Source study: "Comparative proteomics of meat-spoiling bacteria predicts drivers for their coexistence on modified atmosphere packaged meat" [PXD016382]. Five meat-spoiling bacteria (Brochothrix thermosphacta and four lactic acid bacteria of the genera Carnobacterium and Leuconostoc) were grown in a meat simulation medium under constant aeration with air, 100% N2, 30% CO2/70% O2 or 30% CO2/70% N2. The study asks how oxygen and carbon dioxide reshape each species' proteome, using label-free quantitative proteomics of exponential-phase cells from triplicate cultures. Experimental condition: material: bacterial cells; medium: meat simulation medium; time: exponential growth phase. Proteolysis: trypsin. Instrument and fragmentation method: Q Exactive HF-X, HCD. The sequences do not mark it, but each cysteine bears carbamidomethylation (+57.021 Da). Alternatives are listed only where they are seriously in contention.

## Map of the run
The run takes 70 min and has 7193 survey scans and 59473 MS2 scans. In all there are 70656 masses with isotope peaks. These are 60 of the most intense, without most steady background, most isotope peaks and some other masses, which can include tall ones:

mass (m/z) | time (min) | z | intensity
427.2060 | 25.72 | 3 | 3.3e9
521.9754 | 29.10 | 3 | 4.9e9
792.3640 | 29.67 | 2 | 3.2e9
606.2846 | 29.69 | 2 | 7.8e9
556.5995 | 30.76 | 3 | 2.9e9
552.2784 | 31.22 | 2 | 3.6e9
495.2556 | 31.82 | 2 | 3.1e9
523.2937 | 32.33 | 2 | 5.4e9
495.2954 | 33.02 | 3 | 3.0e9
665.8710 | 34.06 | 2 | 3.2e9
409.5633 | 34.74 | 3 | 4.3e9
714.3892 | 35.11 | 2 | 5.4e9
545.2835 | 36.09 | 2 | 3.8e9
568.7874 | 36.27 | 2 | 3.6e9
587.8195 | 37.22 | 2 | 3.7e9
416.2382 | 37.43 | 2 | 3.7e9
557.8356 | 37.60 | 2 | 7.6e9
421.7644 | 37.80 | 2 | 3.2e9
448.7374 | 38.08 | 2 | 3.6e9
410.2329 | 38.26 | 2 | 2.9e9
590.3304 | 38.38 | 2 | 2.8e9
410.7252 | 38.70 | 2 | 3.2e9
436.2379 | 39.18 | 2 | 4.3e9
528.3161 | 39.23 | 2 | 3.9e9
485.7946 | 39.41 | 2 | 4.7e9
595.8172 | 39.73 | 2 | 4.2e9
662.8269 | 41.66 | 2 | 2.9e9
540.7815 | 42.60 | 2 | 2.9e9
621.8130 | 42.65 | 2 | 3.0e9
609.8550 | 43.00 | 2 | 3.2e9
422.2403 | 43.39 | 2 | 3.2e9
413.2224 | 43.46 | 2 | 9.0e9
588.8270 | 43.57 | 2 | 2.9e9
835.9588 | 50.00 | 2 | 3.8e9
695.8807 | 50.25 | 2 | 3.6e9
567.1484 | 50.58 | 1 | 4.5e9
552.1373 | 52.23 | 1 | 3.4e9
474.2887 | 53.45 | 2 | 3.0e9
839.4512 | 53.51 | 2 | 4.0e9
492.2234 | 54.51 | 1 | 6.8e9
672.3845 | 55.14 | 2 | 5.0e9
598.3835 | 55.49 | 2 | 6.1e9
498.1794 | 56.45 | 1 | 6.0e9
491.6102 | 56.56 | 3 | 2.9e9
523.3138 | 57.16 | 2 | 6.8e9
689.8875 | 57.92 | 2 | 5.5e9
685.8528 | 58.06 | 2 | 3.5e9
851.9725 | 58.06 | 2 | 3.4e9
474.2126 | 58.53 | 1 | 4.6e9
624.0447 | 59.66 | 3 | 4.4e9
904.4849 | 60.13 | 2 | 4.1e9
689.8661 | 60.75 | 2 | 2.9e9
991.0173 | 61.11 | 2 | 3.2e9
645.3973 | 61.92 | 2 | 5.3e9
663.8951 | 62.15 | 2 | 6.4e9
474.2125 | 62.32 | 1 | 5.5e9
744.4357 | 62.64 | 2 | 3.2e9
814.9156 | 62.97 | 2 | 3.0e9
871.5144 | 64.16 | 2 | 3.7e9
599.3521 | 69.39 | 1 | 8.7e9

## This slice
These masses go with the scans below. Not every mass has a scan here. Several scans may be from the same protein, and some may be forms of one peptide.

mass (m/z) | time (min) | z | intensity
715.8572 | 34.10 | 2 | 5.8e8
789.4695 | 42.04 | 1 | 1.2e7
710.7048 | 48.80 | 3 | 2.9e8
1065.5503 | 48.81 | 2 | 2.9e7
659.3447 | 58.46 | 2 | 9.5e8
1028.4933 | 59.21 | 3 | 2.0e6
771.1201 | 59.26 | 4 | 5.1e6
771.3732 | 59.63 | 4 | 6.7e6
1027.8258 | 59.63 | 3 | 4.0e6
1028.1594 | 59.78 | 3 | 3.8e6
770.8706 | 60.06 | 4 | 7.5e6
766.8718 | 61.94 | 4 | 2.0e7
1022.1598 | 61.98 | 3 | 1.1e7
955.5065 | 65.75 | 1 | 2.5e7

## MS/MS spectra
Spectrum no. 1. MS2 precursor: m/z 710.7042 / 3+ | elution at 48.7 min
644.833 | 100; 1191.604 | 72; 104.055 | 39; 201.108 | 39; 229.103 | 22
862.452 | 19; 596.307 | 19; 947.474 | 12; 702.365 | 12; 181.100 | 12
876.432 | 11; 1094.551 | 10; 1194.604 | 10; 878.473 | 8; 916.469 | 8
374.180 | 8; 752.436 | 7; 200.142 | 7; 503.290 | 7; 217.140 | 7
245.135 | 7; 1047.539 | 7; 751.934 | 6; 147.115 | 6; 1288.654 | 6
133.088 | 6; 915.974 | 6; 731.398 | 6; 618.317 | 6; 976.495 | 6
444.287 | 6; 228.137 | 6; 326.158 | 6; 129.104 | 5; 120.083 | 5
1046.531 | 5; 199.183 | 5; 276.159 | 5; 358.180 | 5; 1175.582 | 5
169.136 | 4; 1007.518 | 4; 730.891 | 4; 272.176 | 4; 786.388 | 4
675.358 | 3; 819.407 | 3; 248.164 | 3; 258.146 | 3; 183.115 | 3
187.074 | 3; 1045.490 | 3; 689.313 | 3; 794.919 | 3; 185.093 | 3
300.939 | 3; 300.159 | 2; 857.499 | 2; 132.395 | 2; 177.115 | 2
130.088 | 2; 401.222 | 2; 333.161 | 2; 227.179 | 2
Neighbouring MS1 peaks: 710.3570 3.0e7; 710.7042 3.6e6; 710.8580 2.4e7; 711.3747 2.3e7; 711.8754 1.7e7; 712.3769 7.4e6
Assignment: DAINQQTDAEGLRELVETK (0.90)
Peaks accounted for: 916.469 y16^2 iso1 | 147.115 y1 | 915.974 y16^2 | 731.398 y13^2 iso1 | 129.104 y1-H2O | 730.891 y13^2 | 819.407 b15-NH3^2 | 248.164 y2 | 187.074 b2 | 794.919 y14^2 | 300.159 b3 | 130.088 y1-NH3
Likely also present: LMEVAGGFVDEPR (2+, m/z 710.36): 245.135 b2 | 272.176 y2 | 374.180 b3 | 401.222 y3 | 876.432 y8 | 947.474 y9 | 1046.531 y10 | 1175.582 y11

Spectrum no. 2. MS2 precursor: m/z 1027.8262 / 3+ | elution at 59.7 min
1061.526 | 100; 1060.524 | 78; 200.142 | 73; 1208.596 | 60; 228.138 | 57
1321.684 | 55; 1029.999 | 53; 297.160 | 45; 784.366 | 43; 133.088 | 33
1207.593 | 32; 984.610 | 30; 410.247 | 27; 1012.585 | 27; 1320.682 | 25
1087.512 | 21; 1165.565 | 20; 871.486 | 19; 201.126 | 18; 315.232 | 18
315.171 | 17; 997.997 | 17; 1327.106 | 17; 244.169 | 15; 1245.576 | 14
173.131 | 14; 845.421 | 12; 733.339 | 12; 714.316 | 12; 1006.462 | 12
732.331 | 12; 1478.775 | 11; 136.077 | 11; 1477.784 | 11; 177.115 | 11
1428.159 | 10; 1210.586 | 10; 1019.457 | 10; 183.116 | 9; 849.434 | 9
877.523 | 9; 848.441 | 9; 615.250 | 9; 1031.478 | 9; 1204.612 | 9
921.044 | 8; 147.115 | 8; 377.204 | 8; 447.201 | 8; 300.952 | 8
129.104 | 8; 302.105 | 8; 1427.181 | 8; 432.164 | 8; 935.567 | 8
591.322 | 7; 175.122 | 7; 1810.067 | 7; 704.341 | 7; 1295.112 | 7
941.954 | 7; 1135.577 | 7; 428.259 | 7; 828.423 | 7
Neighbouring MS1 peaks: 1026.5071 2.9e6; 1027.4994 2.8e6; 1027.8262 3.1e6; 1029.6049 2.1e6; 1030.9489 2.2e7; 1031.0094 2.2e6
Assignment: NISLYCGVDPTGDSM(ox)HIGHLIPFMMMK picked at isotope +1 (0.85)
Peaks accounted for: 200.142 a2 | 228.138 b2 | 1029.999 y18^2 | 297.160 b3-H2O | 784.366 y6 | 410.247 b4-H2O | 1087.512 y19^2 | 1165.565 y21^2 | 315.171 b3 | 997.997 y18-CH4SO^2 | 1327.106 y23^2 | 1245.576 y22^2 | 733.339 b6-H2O | 136.077 imm(Y) | 1204.612 y10 | 147.115 y1 | 129.104 y1-H2O | 1427.181 y25^2 | 432.164 internal CGVD | 591.322 b5 | 1295.112 y23-CH4SO^2 | 428.259 b4

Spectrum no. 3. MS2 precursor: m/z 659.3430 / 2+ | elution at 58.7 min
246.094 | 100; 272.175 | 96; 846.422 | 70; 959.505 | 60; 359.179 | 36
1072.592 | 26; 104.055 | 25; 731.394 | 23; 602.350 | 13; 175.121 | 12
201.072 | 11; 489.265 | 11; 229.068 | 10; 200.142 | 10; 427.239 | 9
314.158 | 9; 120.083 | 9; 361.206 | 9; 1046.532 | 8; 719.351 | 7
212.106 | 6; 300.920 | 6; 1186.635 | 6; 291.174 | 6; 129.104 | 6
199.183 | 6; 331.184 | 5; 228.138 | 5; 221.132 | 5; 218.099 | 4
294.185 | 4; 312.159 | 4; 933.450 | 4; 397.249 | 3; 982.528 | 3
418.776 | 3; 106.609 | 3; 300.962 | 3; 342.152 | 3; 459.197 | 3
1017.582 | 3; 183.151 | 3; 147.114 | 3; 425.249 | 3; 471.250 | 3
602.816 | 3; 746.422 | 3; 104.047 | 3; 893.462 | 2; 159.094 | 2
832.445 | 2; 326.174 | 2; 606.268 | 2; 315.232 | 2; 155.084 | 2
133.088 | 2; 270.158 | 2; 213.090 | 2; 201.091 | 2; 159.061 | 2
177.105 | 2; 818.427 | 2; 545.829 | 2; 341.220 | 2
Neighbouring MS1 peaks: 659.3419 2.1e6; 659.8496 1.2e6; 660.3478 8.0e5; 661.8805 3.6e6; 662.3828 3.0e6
Assignment: MNIIDELQWR (0.99)
Peaks accounted for: 246.094 b2 | 846.422 y6 | 959.505 y7 | 359.179 b3 | 1072.592 y8 | 104.055 imm(M) | 731.394 y5 | 602.350 y4 | 175.121 y1 | 489.265 y3 | 229.068 b2-NH3 | 200.142 internal NI-CO | 361.206 y2 | 1186.635 y9 | 331.184 a3 | 228.138 internal NI | 218.099 a2 | 342.152 b3-NH3 | 471.250 y7-H2O^2 | 159.094 imm(W) | 341.220 internal NII

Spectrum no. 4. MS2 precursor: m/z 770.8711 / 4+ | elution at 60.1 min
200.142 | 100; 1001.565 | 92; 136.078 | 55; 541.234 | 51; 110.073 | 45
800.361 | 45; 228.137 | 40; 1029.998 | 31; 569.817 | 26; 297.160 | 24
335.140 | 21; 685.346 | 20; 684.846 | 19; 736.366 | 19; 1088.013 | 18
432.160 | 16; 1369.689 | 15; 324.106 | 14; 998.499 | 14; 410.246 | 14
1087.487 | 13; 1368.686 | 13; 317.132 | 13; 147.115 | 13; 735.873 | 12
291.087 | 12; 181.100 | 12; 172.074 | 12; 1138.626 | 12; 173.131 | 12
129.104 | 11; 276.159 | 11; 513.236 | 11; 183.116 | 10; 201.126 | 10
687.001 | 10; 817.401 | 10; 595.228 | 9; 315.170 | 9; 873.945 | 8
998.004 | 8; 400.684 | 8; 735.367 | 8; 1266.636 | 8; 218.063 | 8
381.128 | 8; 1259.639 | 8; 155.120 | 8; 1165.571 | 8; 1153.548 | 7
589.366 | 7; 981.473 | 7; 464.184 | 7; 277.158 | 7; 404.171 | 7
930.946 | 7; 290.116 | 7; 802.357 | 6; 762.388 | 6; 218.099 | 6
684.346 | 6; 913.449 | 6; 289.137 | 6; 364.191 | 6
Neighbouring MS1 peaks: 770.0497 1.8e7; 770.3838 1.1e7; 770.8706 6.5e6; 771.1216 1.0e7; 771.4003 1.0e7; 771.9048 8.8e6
Assignment: NISLYCGVDPTGDSMHIGHLIPFMM(ox)MK (0.30); or NISLYCGVDPTGDSMHIGHLIPFM(ox)MMK (0.30); or NISLYCGVDPTGDSMHIGHLIPFMMM(ox)K (0.25)
Peaks accounted for (top candidate): 200.142 a2 | 136.078 imm(Y) | 110.073 imm(H) | 800.361 y6 | 228.137 b2 | 1029.998 y18^2 | 297.160 b3-H2O | 736.366 y6-CH4SO | 432.160 internal CGVD | 324.106 internal YC | 998.499 y18-CH4SO^2 iso1 | 410.246 b4-H2O | 317.132 internal CGV | 147.115 y1 | 173.131 internal IS-CO | 129.104 y1-H2O | 183.116 internal IS-H2O | 201.126 internal IS | 687.001 y18^3 | 315.170 b3 | 998.004 y18-CH4SO^2 | 400.684 y6^2 | 218.063 internal CG | 381.128 internal YCG | 981.473 y17^2 | 277.158 internal LY | 930.946 y16^2 | 913.449 y7 | 364.191 internal SLY

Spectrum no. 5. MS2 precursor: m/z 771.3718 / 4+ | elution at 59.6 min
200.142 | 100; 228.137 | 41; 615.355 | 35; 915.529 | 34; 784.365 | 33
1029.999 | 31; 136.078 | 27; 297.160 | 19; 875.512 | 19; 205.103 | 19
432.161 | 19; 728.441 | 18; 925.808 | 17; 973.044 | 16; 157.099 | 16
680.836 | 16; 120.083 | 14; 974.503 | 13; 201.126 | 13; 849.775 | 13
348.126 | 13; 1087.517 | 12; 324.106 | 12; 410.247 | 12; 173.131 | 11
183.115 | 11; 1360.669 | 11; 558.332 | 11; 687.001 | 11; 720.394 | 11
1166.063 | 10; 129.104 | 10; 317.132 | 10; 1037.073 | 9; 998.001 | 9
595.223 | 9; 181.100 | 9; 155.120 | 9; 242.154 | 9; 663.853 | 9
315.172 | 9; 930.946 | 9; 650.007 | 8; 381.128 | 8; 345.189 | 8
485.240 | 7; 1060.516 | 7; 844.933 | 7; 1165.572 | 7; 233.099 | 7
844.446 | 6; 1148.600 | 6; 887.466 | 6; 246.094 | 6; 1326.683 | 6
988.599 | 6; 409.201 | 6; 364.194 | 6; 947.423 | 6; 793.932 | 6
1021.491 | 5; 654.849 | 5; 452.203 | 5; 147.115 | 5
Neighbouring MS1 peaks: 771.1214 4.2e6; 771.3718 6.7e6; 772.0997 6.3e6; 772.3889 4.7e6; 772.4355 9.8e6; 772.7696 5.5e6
Assignment: NISLYCGVDPTGDSM(ox)HIGHLIPFMMMK picked at isotope +2 (0.80); or NISLYCGVDPTGDSMHIGH(ox)LIPFMMMK picked at isotope +2 (0.05)
Peaks accounted for (top candidate): 200.142 a2 | 228.137 b2 | 784.365 y6 | 1029.999 y18^2 | 136.078 imm(Y) | 297.160 b3-H2O | 205.103 y3^2 | 432.161 internal CGVD | 157.099 internal GV | 120.083 imm(F) | 201.126 internal IS | 1087.517 y19^2 | 324.106 internal YC | 410.247 b4-H2O | 173.131 internal IS-CO | 183.115 internal IS-H2O | 687.001 y18^3 | 129.104 y1-H2O | 317.132 internal CGV | 998.001 y18-CH4SO^2 | 315.172 b3 | 930.946 y16^2 | 381.128 internal YCG | 409.201 y3 | 364.194 internal SLY | 1021.491 y18-NH3^2 | 147.115 y1

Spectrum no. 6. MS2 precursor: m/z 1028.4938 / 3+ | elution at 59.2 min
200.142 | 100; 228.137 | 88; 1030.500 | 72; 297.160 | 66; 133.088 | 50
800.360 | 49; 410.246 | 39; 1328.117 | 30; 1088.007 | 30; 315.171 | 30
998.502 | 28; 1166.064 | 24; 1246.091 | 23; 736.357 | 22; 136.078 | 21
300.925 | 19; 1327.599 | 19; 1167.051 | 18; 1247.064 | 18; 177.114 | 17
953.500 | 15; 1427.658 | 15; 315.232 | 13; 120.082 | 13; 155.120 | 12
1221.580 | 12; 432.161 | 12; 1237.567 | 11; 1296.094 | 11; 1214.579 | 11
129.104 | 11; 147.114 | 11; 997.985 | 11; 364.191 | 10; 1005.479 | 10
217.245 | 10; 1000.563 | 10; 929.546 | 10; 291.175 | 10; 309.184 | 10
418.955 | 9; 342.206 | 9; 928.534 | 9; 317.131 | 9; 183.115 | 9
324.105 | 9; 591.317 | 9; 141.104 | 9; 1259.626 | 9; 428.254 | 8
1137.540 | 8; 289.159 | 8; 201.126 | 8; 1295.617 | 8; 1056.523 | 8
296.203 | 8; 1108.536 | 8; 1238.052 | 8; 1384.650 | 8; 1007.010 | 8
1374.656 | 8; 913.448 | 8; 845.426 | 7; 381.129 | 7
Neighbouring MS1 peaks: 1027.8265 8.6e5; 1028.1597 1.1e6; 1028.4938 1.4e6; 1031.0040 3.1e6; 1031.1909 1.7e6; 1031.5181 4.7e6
Assignment: NISLYCGVDPTGDSMHIGHLIPFM(ox)MMK picked at isotope +3 (0.35); or NISLYCGVDPTGDSMHIGHLIPFMM(ox)MK picked at isotope +3 (0.30); or NISLYCGVDPTGDSMHIGHLIPFMMM(ox)K picked at isotope +3 (0.20)
Peaks accounted for (top candidate): 200.142 a2 | 228.137 b2 | 297.160 b3-H2O | 800.360 y6 | 410.246 b4-H2O | 1328.117 b24-NH3^2 | 315.171 b3 | 736.357 y6-CH4SO | 136.078 imm(Y) | 120.082 imm(F) | 432.161 internal CGVD | 129.104 y1-H2O | 147.114 y1 | 364.191 internal SLY | 317.131 internal CGV | 183.115 internal IS-H2O | 324.105 internal YC | 591.317 b5 | 428.254 b4 | 201.126 internal IS | 1374.656 y24-H2O^2 | 913.448 y7 | 381.129 internal YCG

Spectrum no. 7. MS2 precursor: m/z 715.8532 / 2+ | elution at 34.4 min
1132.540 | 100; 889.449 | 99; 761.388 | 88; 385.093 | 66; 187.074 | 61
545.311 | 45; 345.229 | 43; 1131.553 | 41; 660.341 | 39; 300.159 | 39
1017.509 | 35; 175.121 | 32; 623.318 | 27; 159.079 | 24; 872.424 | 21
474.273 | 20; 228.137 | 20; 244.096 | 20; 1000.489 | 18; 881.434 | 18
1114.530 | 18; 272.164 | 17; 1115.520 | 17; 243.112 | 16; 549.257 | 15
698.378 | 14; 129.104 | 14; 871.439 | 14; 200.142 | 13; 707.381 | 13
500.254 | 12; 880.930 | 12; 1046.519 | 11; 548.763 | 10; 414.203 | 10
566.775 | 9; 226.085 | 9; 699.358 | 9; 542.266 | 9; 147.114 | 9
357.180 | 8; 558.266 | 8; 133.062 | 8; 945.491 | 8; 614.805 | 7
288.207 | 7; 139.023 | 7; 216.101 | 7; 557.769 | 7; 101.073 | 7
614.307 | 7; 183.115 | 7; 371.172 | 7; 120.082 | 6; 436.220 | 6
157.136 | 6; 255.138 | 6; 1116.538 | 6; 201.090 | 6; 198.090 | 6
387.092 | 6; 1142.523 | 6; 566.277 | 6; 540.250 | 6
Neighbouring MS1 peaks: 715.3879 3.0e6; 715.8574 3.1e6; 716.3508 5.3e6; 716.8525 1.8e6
Against scan 1, the neutral mass is about 699.40 Da lighter. Recurring here: that scan's b2 and b3. Shifted by that mass, divided by the ion's charge: that scan's y16^2 to 566.277 (y10^2 here).
Assignment: DAINQQTDAEGLR (0.90)
Peaks accounted for: 889.449 y8 | 761.388 y7 | 187.074 b2 | 545.311 y5 | 345.229 y3 | 1131.553 y10 | 660.341 y6 | 300.159 b3 | 1017.509 y9 | 175.121 y1 | 159.079 a2 | 872.424 y8-NH3 | 474.273 y4 | 228.137 internal IN | 1000.489 y9-NH3 | 1114.530 y10-NH3 | 272.164 a3 | 243.112 internal NQ | 871.439 y8-H2O | 200.142 internal IN-CO | 500.254 y9-H2O^2 | 414.203 b4 | 542.266 b5 | 558.266 y10-NH3^2 iso1 | 614.805 y11-NH3^2 iso1 | 288.207 y2 | 557.769 y10-NH3^2 | 101.073 imm(Q) | 614.307 y11-NH3^2 | 371.172 internal NQQ | 436.220 y8-H2O^2 | 201.090 internal AE | 566.277 y10^2

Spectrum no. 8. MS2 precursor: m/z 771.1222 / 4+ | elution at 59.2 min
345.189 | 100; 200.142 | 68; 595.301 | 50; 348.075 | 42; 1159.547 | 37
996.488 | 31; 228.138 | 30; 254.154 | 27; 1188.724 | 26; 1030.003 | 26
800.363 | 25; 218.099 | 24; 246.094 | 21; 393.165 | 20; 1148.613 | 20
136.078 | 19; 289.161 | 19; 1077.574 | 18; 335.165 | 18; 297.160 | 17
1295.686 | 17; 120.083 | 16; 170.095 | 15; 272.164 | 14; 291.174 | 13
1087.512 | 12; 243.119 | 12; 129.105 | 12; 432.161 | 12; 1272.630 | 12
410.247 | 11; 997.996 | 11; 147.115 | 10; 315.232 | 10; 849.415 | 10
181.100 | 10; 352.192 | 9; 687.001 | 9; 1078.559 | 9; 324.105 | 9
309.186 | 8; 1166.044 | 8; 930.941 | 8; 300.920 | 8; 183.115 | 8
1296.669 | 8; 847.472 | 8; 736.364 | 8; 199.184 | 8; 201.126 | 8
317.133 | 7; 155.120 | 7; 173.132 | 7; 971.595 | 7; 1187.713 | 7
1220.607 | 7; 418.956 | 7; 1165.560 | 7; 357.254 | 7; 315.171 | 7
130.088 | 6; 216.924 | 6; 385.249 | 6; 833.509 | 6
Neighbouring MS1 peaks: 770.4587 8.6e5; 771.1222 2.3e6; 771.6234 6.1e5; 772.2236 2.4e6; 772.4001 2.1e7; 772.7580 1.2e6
Assignment: NISLYCGVDPTGDSMHIGHLIPFM(ox)MMK picked at isotope +1 (0.35); or NISLYCGVDPTGDSMHIGHLIPFMM(ox)MK picked at isotope +1 (0.30); or NISLYCGVDPTGDSMHIGHLIPFMMM(ox)K picked at isotope +1 (0.20)
Peaks accounted for (top candidate): 200.142 a2 | 228.138 b2 | 1030.003 y18^2 | 800.363 y6 | 136.078 imm(Y) | 297.160 b3-H2O | 120.083 imm(F) | 1087.512 y19^2 | 129.105 y1-H2O | 432.161 internal CGVD | 410.247 b4-H2O | 997.996 y18-CH4SO^2 | 147.115 y1 | 687.001 y18^3 | 930.941 y16^2 | 736.364 y6-CH4SO | 317.133 internal CGV | 1220.607 y10 | 1165.560 y21^2 | 315.171 b3 | 130.088 y1-NH3

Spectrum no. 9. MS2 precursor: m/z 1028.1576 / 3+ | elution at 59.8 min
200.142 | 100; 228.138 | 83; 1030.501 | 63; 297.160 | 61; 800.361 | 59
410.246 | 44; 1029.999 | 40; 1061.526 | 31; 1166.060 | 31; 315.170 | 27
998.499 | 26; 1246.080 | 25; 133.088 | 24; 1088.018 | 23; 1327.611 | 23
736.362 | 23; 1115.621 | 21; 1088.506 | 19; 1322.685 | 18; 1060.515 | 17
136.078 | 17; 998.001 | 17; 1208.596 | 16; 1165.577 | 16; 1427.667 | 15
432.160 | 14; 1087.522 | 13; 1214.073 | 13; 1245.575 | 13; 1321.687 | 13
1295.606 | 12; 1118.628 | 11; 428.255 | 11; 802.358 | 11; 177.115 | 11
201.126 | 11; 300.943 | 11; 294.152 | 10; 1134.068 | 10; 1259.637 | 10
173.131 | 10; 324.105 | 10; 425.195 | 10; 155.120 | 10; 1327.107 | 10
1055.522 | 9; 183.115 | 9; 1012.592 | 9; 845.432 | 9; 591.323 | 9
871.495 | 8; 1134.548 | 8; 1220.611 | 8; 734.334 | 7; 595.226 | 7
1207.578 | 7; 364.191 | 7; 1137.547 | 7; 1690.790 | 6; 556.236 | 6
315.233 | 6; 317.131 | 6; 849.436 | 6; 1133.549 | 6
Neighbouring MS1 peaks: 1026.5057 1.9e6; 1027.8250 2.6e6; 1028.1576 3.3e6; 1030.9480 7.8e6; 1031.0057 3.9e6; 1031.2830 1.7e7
Assignment: NISLYCGVDPTGDSMHIGHLIPFMMM(ox)K picked at isotope +2 (0.80); or NISLYCGVDPTGDSMHIGHLIPFMM(ox)MK picked at isotope +2 (0.05)
Peaks accounted for (top candidate): 200.142 a2 | 228.138 b2 | 1030.501 y18^2 iso1 | 297.160 b3-H2O | 800.361 y6 | 410.246 b4-H2O | 1029.999 y18^2 | 315.170 b3 | 998.499 y18-CH4SO^2 iso1 | 1246.080 y22^2 iso1 | 1088.018 y19^2 iso1 | 1327.611 y23^2 iso1 | 736.362 y6-CH4SO | 136.078 imm(Y) | 998.001 y18-CH4SO^2 | 432.160 internal CGVD | 1087.522 y19^2 | 1245.575 y22^2 | 428.255 b4 | 201.126 internal IS | 294.152 y2 | 173.131 internal IS-CO | 324.105 internal YC | 425.195 y3 | 1327.107 y23^2 | 183.115 internal IS-H2O | 591.323 b5 | 1220.611 y10 | 734.334 b6-NH3 | 364.191 internal SLY | 556.236 y4 | 317.131 internal CGV

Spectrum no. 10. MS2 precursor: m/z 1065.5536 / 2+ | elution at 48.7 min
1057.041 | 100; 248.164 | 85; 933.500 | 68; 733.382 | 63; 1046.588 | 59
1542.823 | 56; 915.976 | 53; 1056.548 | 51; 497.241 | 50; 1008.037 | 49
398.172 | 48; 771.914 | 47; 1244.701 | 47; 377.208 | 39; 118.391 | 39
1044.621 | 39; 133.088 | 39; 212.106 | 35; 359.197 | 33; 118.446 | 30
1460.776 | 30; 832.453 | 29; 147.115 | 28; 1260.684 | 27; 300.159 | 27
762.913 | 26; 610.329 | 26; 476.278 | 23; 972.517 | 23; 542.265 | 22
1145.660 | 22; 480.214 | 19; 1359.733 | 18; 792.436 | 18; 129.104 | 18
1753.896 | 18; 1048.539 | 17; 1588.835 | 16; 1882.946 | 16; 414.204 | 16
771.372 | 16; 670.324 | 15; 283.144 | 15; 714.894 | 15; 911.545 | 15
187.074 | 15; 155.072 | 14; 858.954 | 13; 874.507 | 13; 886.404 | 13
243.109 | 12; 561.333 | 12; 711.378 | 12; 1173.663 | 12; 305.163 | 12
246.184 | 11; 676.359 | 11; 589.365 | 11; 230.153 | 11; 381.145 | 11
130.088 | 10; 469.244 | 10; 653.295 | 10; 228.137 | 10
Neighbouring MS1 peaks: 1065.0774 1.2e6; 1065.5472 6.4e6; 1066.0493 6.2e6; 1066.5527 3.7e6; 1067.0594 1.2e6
Same neutral mass as scan 1, in a different charge state and at about the same time. Shared peaks include that scan's b2, b3, y1, y2 and y16^2.
Assignment: DAINQQTDAEGLRELVETK (0.99)
Peaks accounted for: 1057.041 precursor-NH3^2 | 248.164 y2 | 915.976 y16^2 | 1056.548 precursor-H2O^2 | 1008.037 y18^2 | 1244.701 y11 | 377.208 y3 | 1044.621 y9 | 359.197 y3-H2O | 1460.776 y13 | 147.115 y1 | 300.159 b3 | 476.278 y4 | 972.517 y17^2 | 542.265 b5 | 1359.733 y12 | 129.104 y1-H2O | 1753.896 b16 | 1588.835 y14 | 1882.946 b17 | 414.204 b4 | 771.372 b7 | 670.324 b6 | 187.074 b2 | 858.954 y15^2 | 874.507 y7 | 886.404 b8 | 1173.663 y10 | 589.365 y5 | 230.153 y2-H2O | 130.088 y1-NH3 | 653.295 b6-NH3 | 228.137 internal IN

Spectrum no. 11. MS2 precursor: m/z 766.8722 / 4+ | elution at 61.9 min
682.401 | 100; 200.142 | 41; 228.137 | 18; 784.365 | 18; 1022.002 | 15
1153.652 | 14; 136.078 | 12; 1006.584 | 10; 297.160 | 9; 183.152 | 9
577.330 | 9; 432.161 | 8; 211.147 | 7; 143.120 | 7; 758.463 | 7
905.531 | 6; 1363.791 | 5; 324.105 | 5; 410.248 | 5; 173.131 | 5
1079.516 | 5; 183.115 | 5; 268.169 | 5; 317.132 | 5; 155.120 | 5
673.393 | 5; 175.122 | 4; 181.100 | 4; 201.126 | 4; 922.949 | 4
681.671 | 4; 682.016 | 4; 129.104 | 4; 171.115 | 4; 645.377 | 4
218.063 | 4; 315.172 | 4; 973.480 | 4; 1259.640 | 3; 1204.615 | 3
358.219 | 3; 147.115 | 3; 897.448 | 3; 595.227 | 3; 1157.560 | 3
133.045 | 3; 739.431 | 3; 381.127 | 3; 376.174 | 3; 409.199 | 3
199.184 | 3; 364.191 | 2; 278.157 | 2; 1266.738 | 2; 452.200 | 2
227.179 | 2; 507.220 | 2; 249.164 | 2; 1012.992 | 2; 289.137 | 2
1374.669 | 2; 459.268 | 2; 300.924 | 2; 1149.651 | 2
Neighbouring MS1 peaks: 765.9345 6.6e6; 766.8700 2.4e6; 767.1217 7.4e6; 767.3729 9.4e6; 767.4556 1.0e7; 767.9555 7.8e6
Assignment: NISLYCGVDPTGDSMHIGHLIPFMMMK (0.99)
Peaks accounted for: 200.142 a2 | 228.137 b2 | 784.365 y6 | 1022.002 y18^2 | 136.078 imm(Y) | 297.160 b3-H2O | 432.161 internal CGVD | 410.248 b4-H2O | 1079.516 y19^2 | 317.132 internal CGV | 922.949 y16^2 | 681.671 y18^3 | 129.104 y1-H2O | 315.172 b3 | 973.480 y17^2 | 1204.615 y10 | 358.219 internal IPF | 147.115 y1 | 897.448 y7 | 1157.560 y21^2 | 133.045 imm(C(cam)) | 381.127 internal YCG | 376.174 internal PFM | 409.199 y3 | 364.191 internal SLY | 278.157 y2 | 507.220 internal PFMM | 1012.992 y18-H2O^2
Likely also present: GIPIFTFINKLDR (2+, m/z 767.45): 171.115 b2 | 175.122 y1 | 268.169 b3 | 645.377 y5 | 758.463 y6 | 905.531 y7 | 1006.584 y8 | 1153.652 y9 | 1266.738 y10 | 1363.791 y11

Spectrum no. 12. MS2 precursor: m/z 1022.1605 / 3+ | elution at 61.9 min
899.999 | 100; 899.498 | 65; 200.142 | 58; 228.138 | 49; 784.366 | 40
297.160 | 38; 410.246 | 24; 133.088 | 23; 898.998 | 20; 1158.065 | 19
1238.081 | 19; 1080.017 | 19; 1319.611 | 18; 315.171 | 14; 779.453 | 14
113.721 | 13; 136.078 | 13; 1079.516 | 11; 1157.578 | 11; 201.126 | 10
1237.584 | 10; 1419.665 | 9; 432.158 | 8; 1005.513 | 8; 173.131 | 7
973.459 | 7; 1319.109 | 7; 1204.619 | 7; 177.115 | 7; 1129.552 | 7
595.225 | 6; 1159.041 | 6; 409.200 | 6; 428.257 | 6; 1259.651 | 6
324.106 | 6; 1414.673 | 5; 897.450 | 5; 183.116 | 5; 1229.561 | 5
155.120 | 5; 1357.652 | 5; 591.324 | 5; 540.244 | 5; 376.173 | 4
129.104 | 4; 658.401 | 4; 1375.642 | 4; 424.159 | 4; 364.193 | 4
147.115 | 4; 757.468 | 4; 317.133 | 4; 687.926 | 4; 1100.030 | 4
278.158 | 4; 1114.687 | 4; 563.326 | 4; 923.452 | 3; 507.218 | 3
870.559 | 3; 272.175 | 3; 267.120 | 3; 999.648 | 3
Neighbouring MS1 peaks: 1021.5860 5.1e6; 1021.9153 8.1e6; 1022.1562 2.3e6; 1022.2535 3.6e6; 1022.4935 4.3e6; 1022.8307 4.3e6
The same neutral mass as scan 11, at another charge and at about the same time. Recurring here: scan 11's b3, y1, y2, y3, y6, y7, y10 and y19^2.
Assignment: NISLYCGVDPTGDSMHIGHLIPFMMMK (0.99)
Peaks accounted for: 200.142 a2 | 228.138 b2 | 784.366 y6 | 297.160 b3-H2O | 410.246 b4-H2O | 1238.081 y22^2 iso1 | 1080.017 y19^2 iso1 | 1319.611 y23^2 iso1 | 315.171 b3 | 136.078 imm(Y) | 1079.516 y19^2 | 201.126 internal IS | 1237.584 y22^2 | 432.158 internal CGVD | 173.131 internal IS-CO | 1319.109 y23^2 | 1204.619 y10 | 409.200 y3 | 428.257 b4 | 324.106 internal YC | 897.450 y7 | 183.116 internal IS-H2O | 591.324 b5 | 540.244 y4 | 376.173 internal PFM | 129.104 y1-H2O | 1375.642 y24^2 | 364.193 internal SLY | 147.115 y1 | 317.133 internal CGV | 278.158 y2 | 563.326 a5 | 507.218 internal PFMM

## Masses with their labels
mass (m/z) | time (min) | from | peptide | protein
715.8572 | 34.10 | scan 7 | DAINQQTDAEGLR | tyrS
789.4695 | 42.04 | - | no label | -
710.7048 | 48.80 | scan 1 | DAINQQTDAEGLRELVETK | tyrS
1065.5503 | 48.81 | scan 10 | DAINQQTDAEGLRELVETK | tyrS
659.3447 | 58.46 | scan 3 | MNIIDELQWR | tyrS
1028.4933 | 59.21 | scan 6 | NISLYCGVDPTGDSMHIGHLIPFM(ox)MMK picked at isotope +3 (site uncertain) | tyrS
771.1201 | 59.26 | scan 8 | NISLYCGVDPTGDSMHIGHLIPFM(ox)MMK picked at isotope +1 (site uncertain) | tyrS
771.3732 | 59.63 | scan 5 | NISLYCGVDPTGDSM(ox)HIGHLIPFMMMK picked at isotope +2 (site uncertain) | tyrS
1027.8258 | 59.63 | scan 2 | NISLYCGVDPTGDSM(ox)HIGHLIPFMMMK picked at isotope +1 | tyrS
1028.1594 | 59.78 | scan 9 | NISLYCGVDPTGDSMHIGHLIPFMMM(ox)K picked at isotope +2 (site uncertain) | tyrS
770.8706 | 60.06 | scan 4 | NISLYCGVDPTGDSMHIGHLIPFMM(ox)MK (site uncertain) | tyrS
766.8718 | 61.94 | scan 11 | NISLYCGVDPTGDSMHIGHLIPFMMMK | tyrS
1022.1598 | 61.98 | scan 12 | NISLYCGVDPTGDSMHIGHLIPFMMMK | tyrS
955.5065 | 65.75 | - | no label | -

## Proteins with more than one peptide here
- Scans 1, 2, 3, 4, 5, 6, 7, 8, 9, 10, 11 and 12: 4 peptides of Tyrosine--tRNA ligase (tyrS, A0A2R8A3N8). These scans cover residues 1-56 of its 419 residues.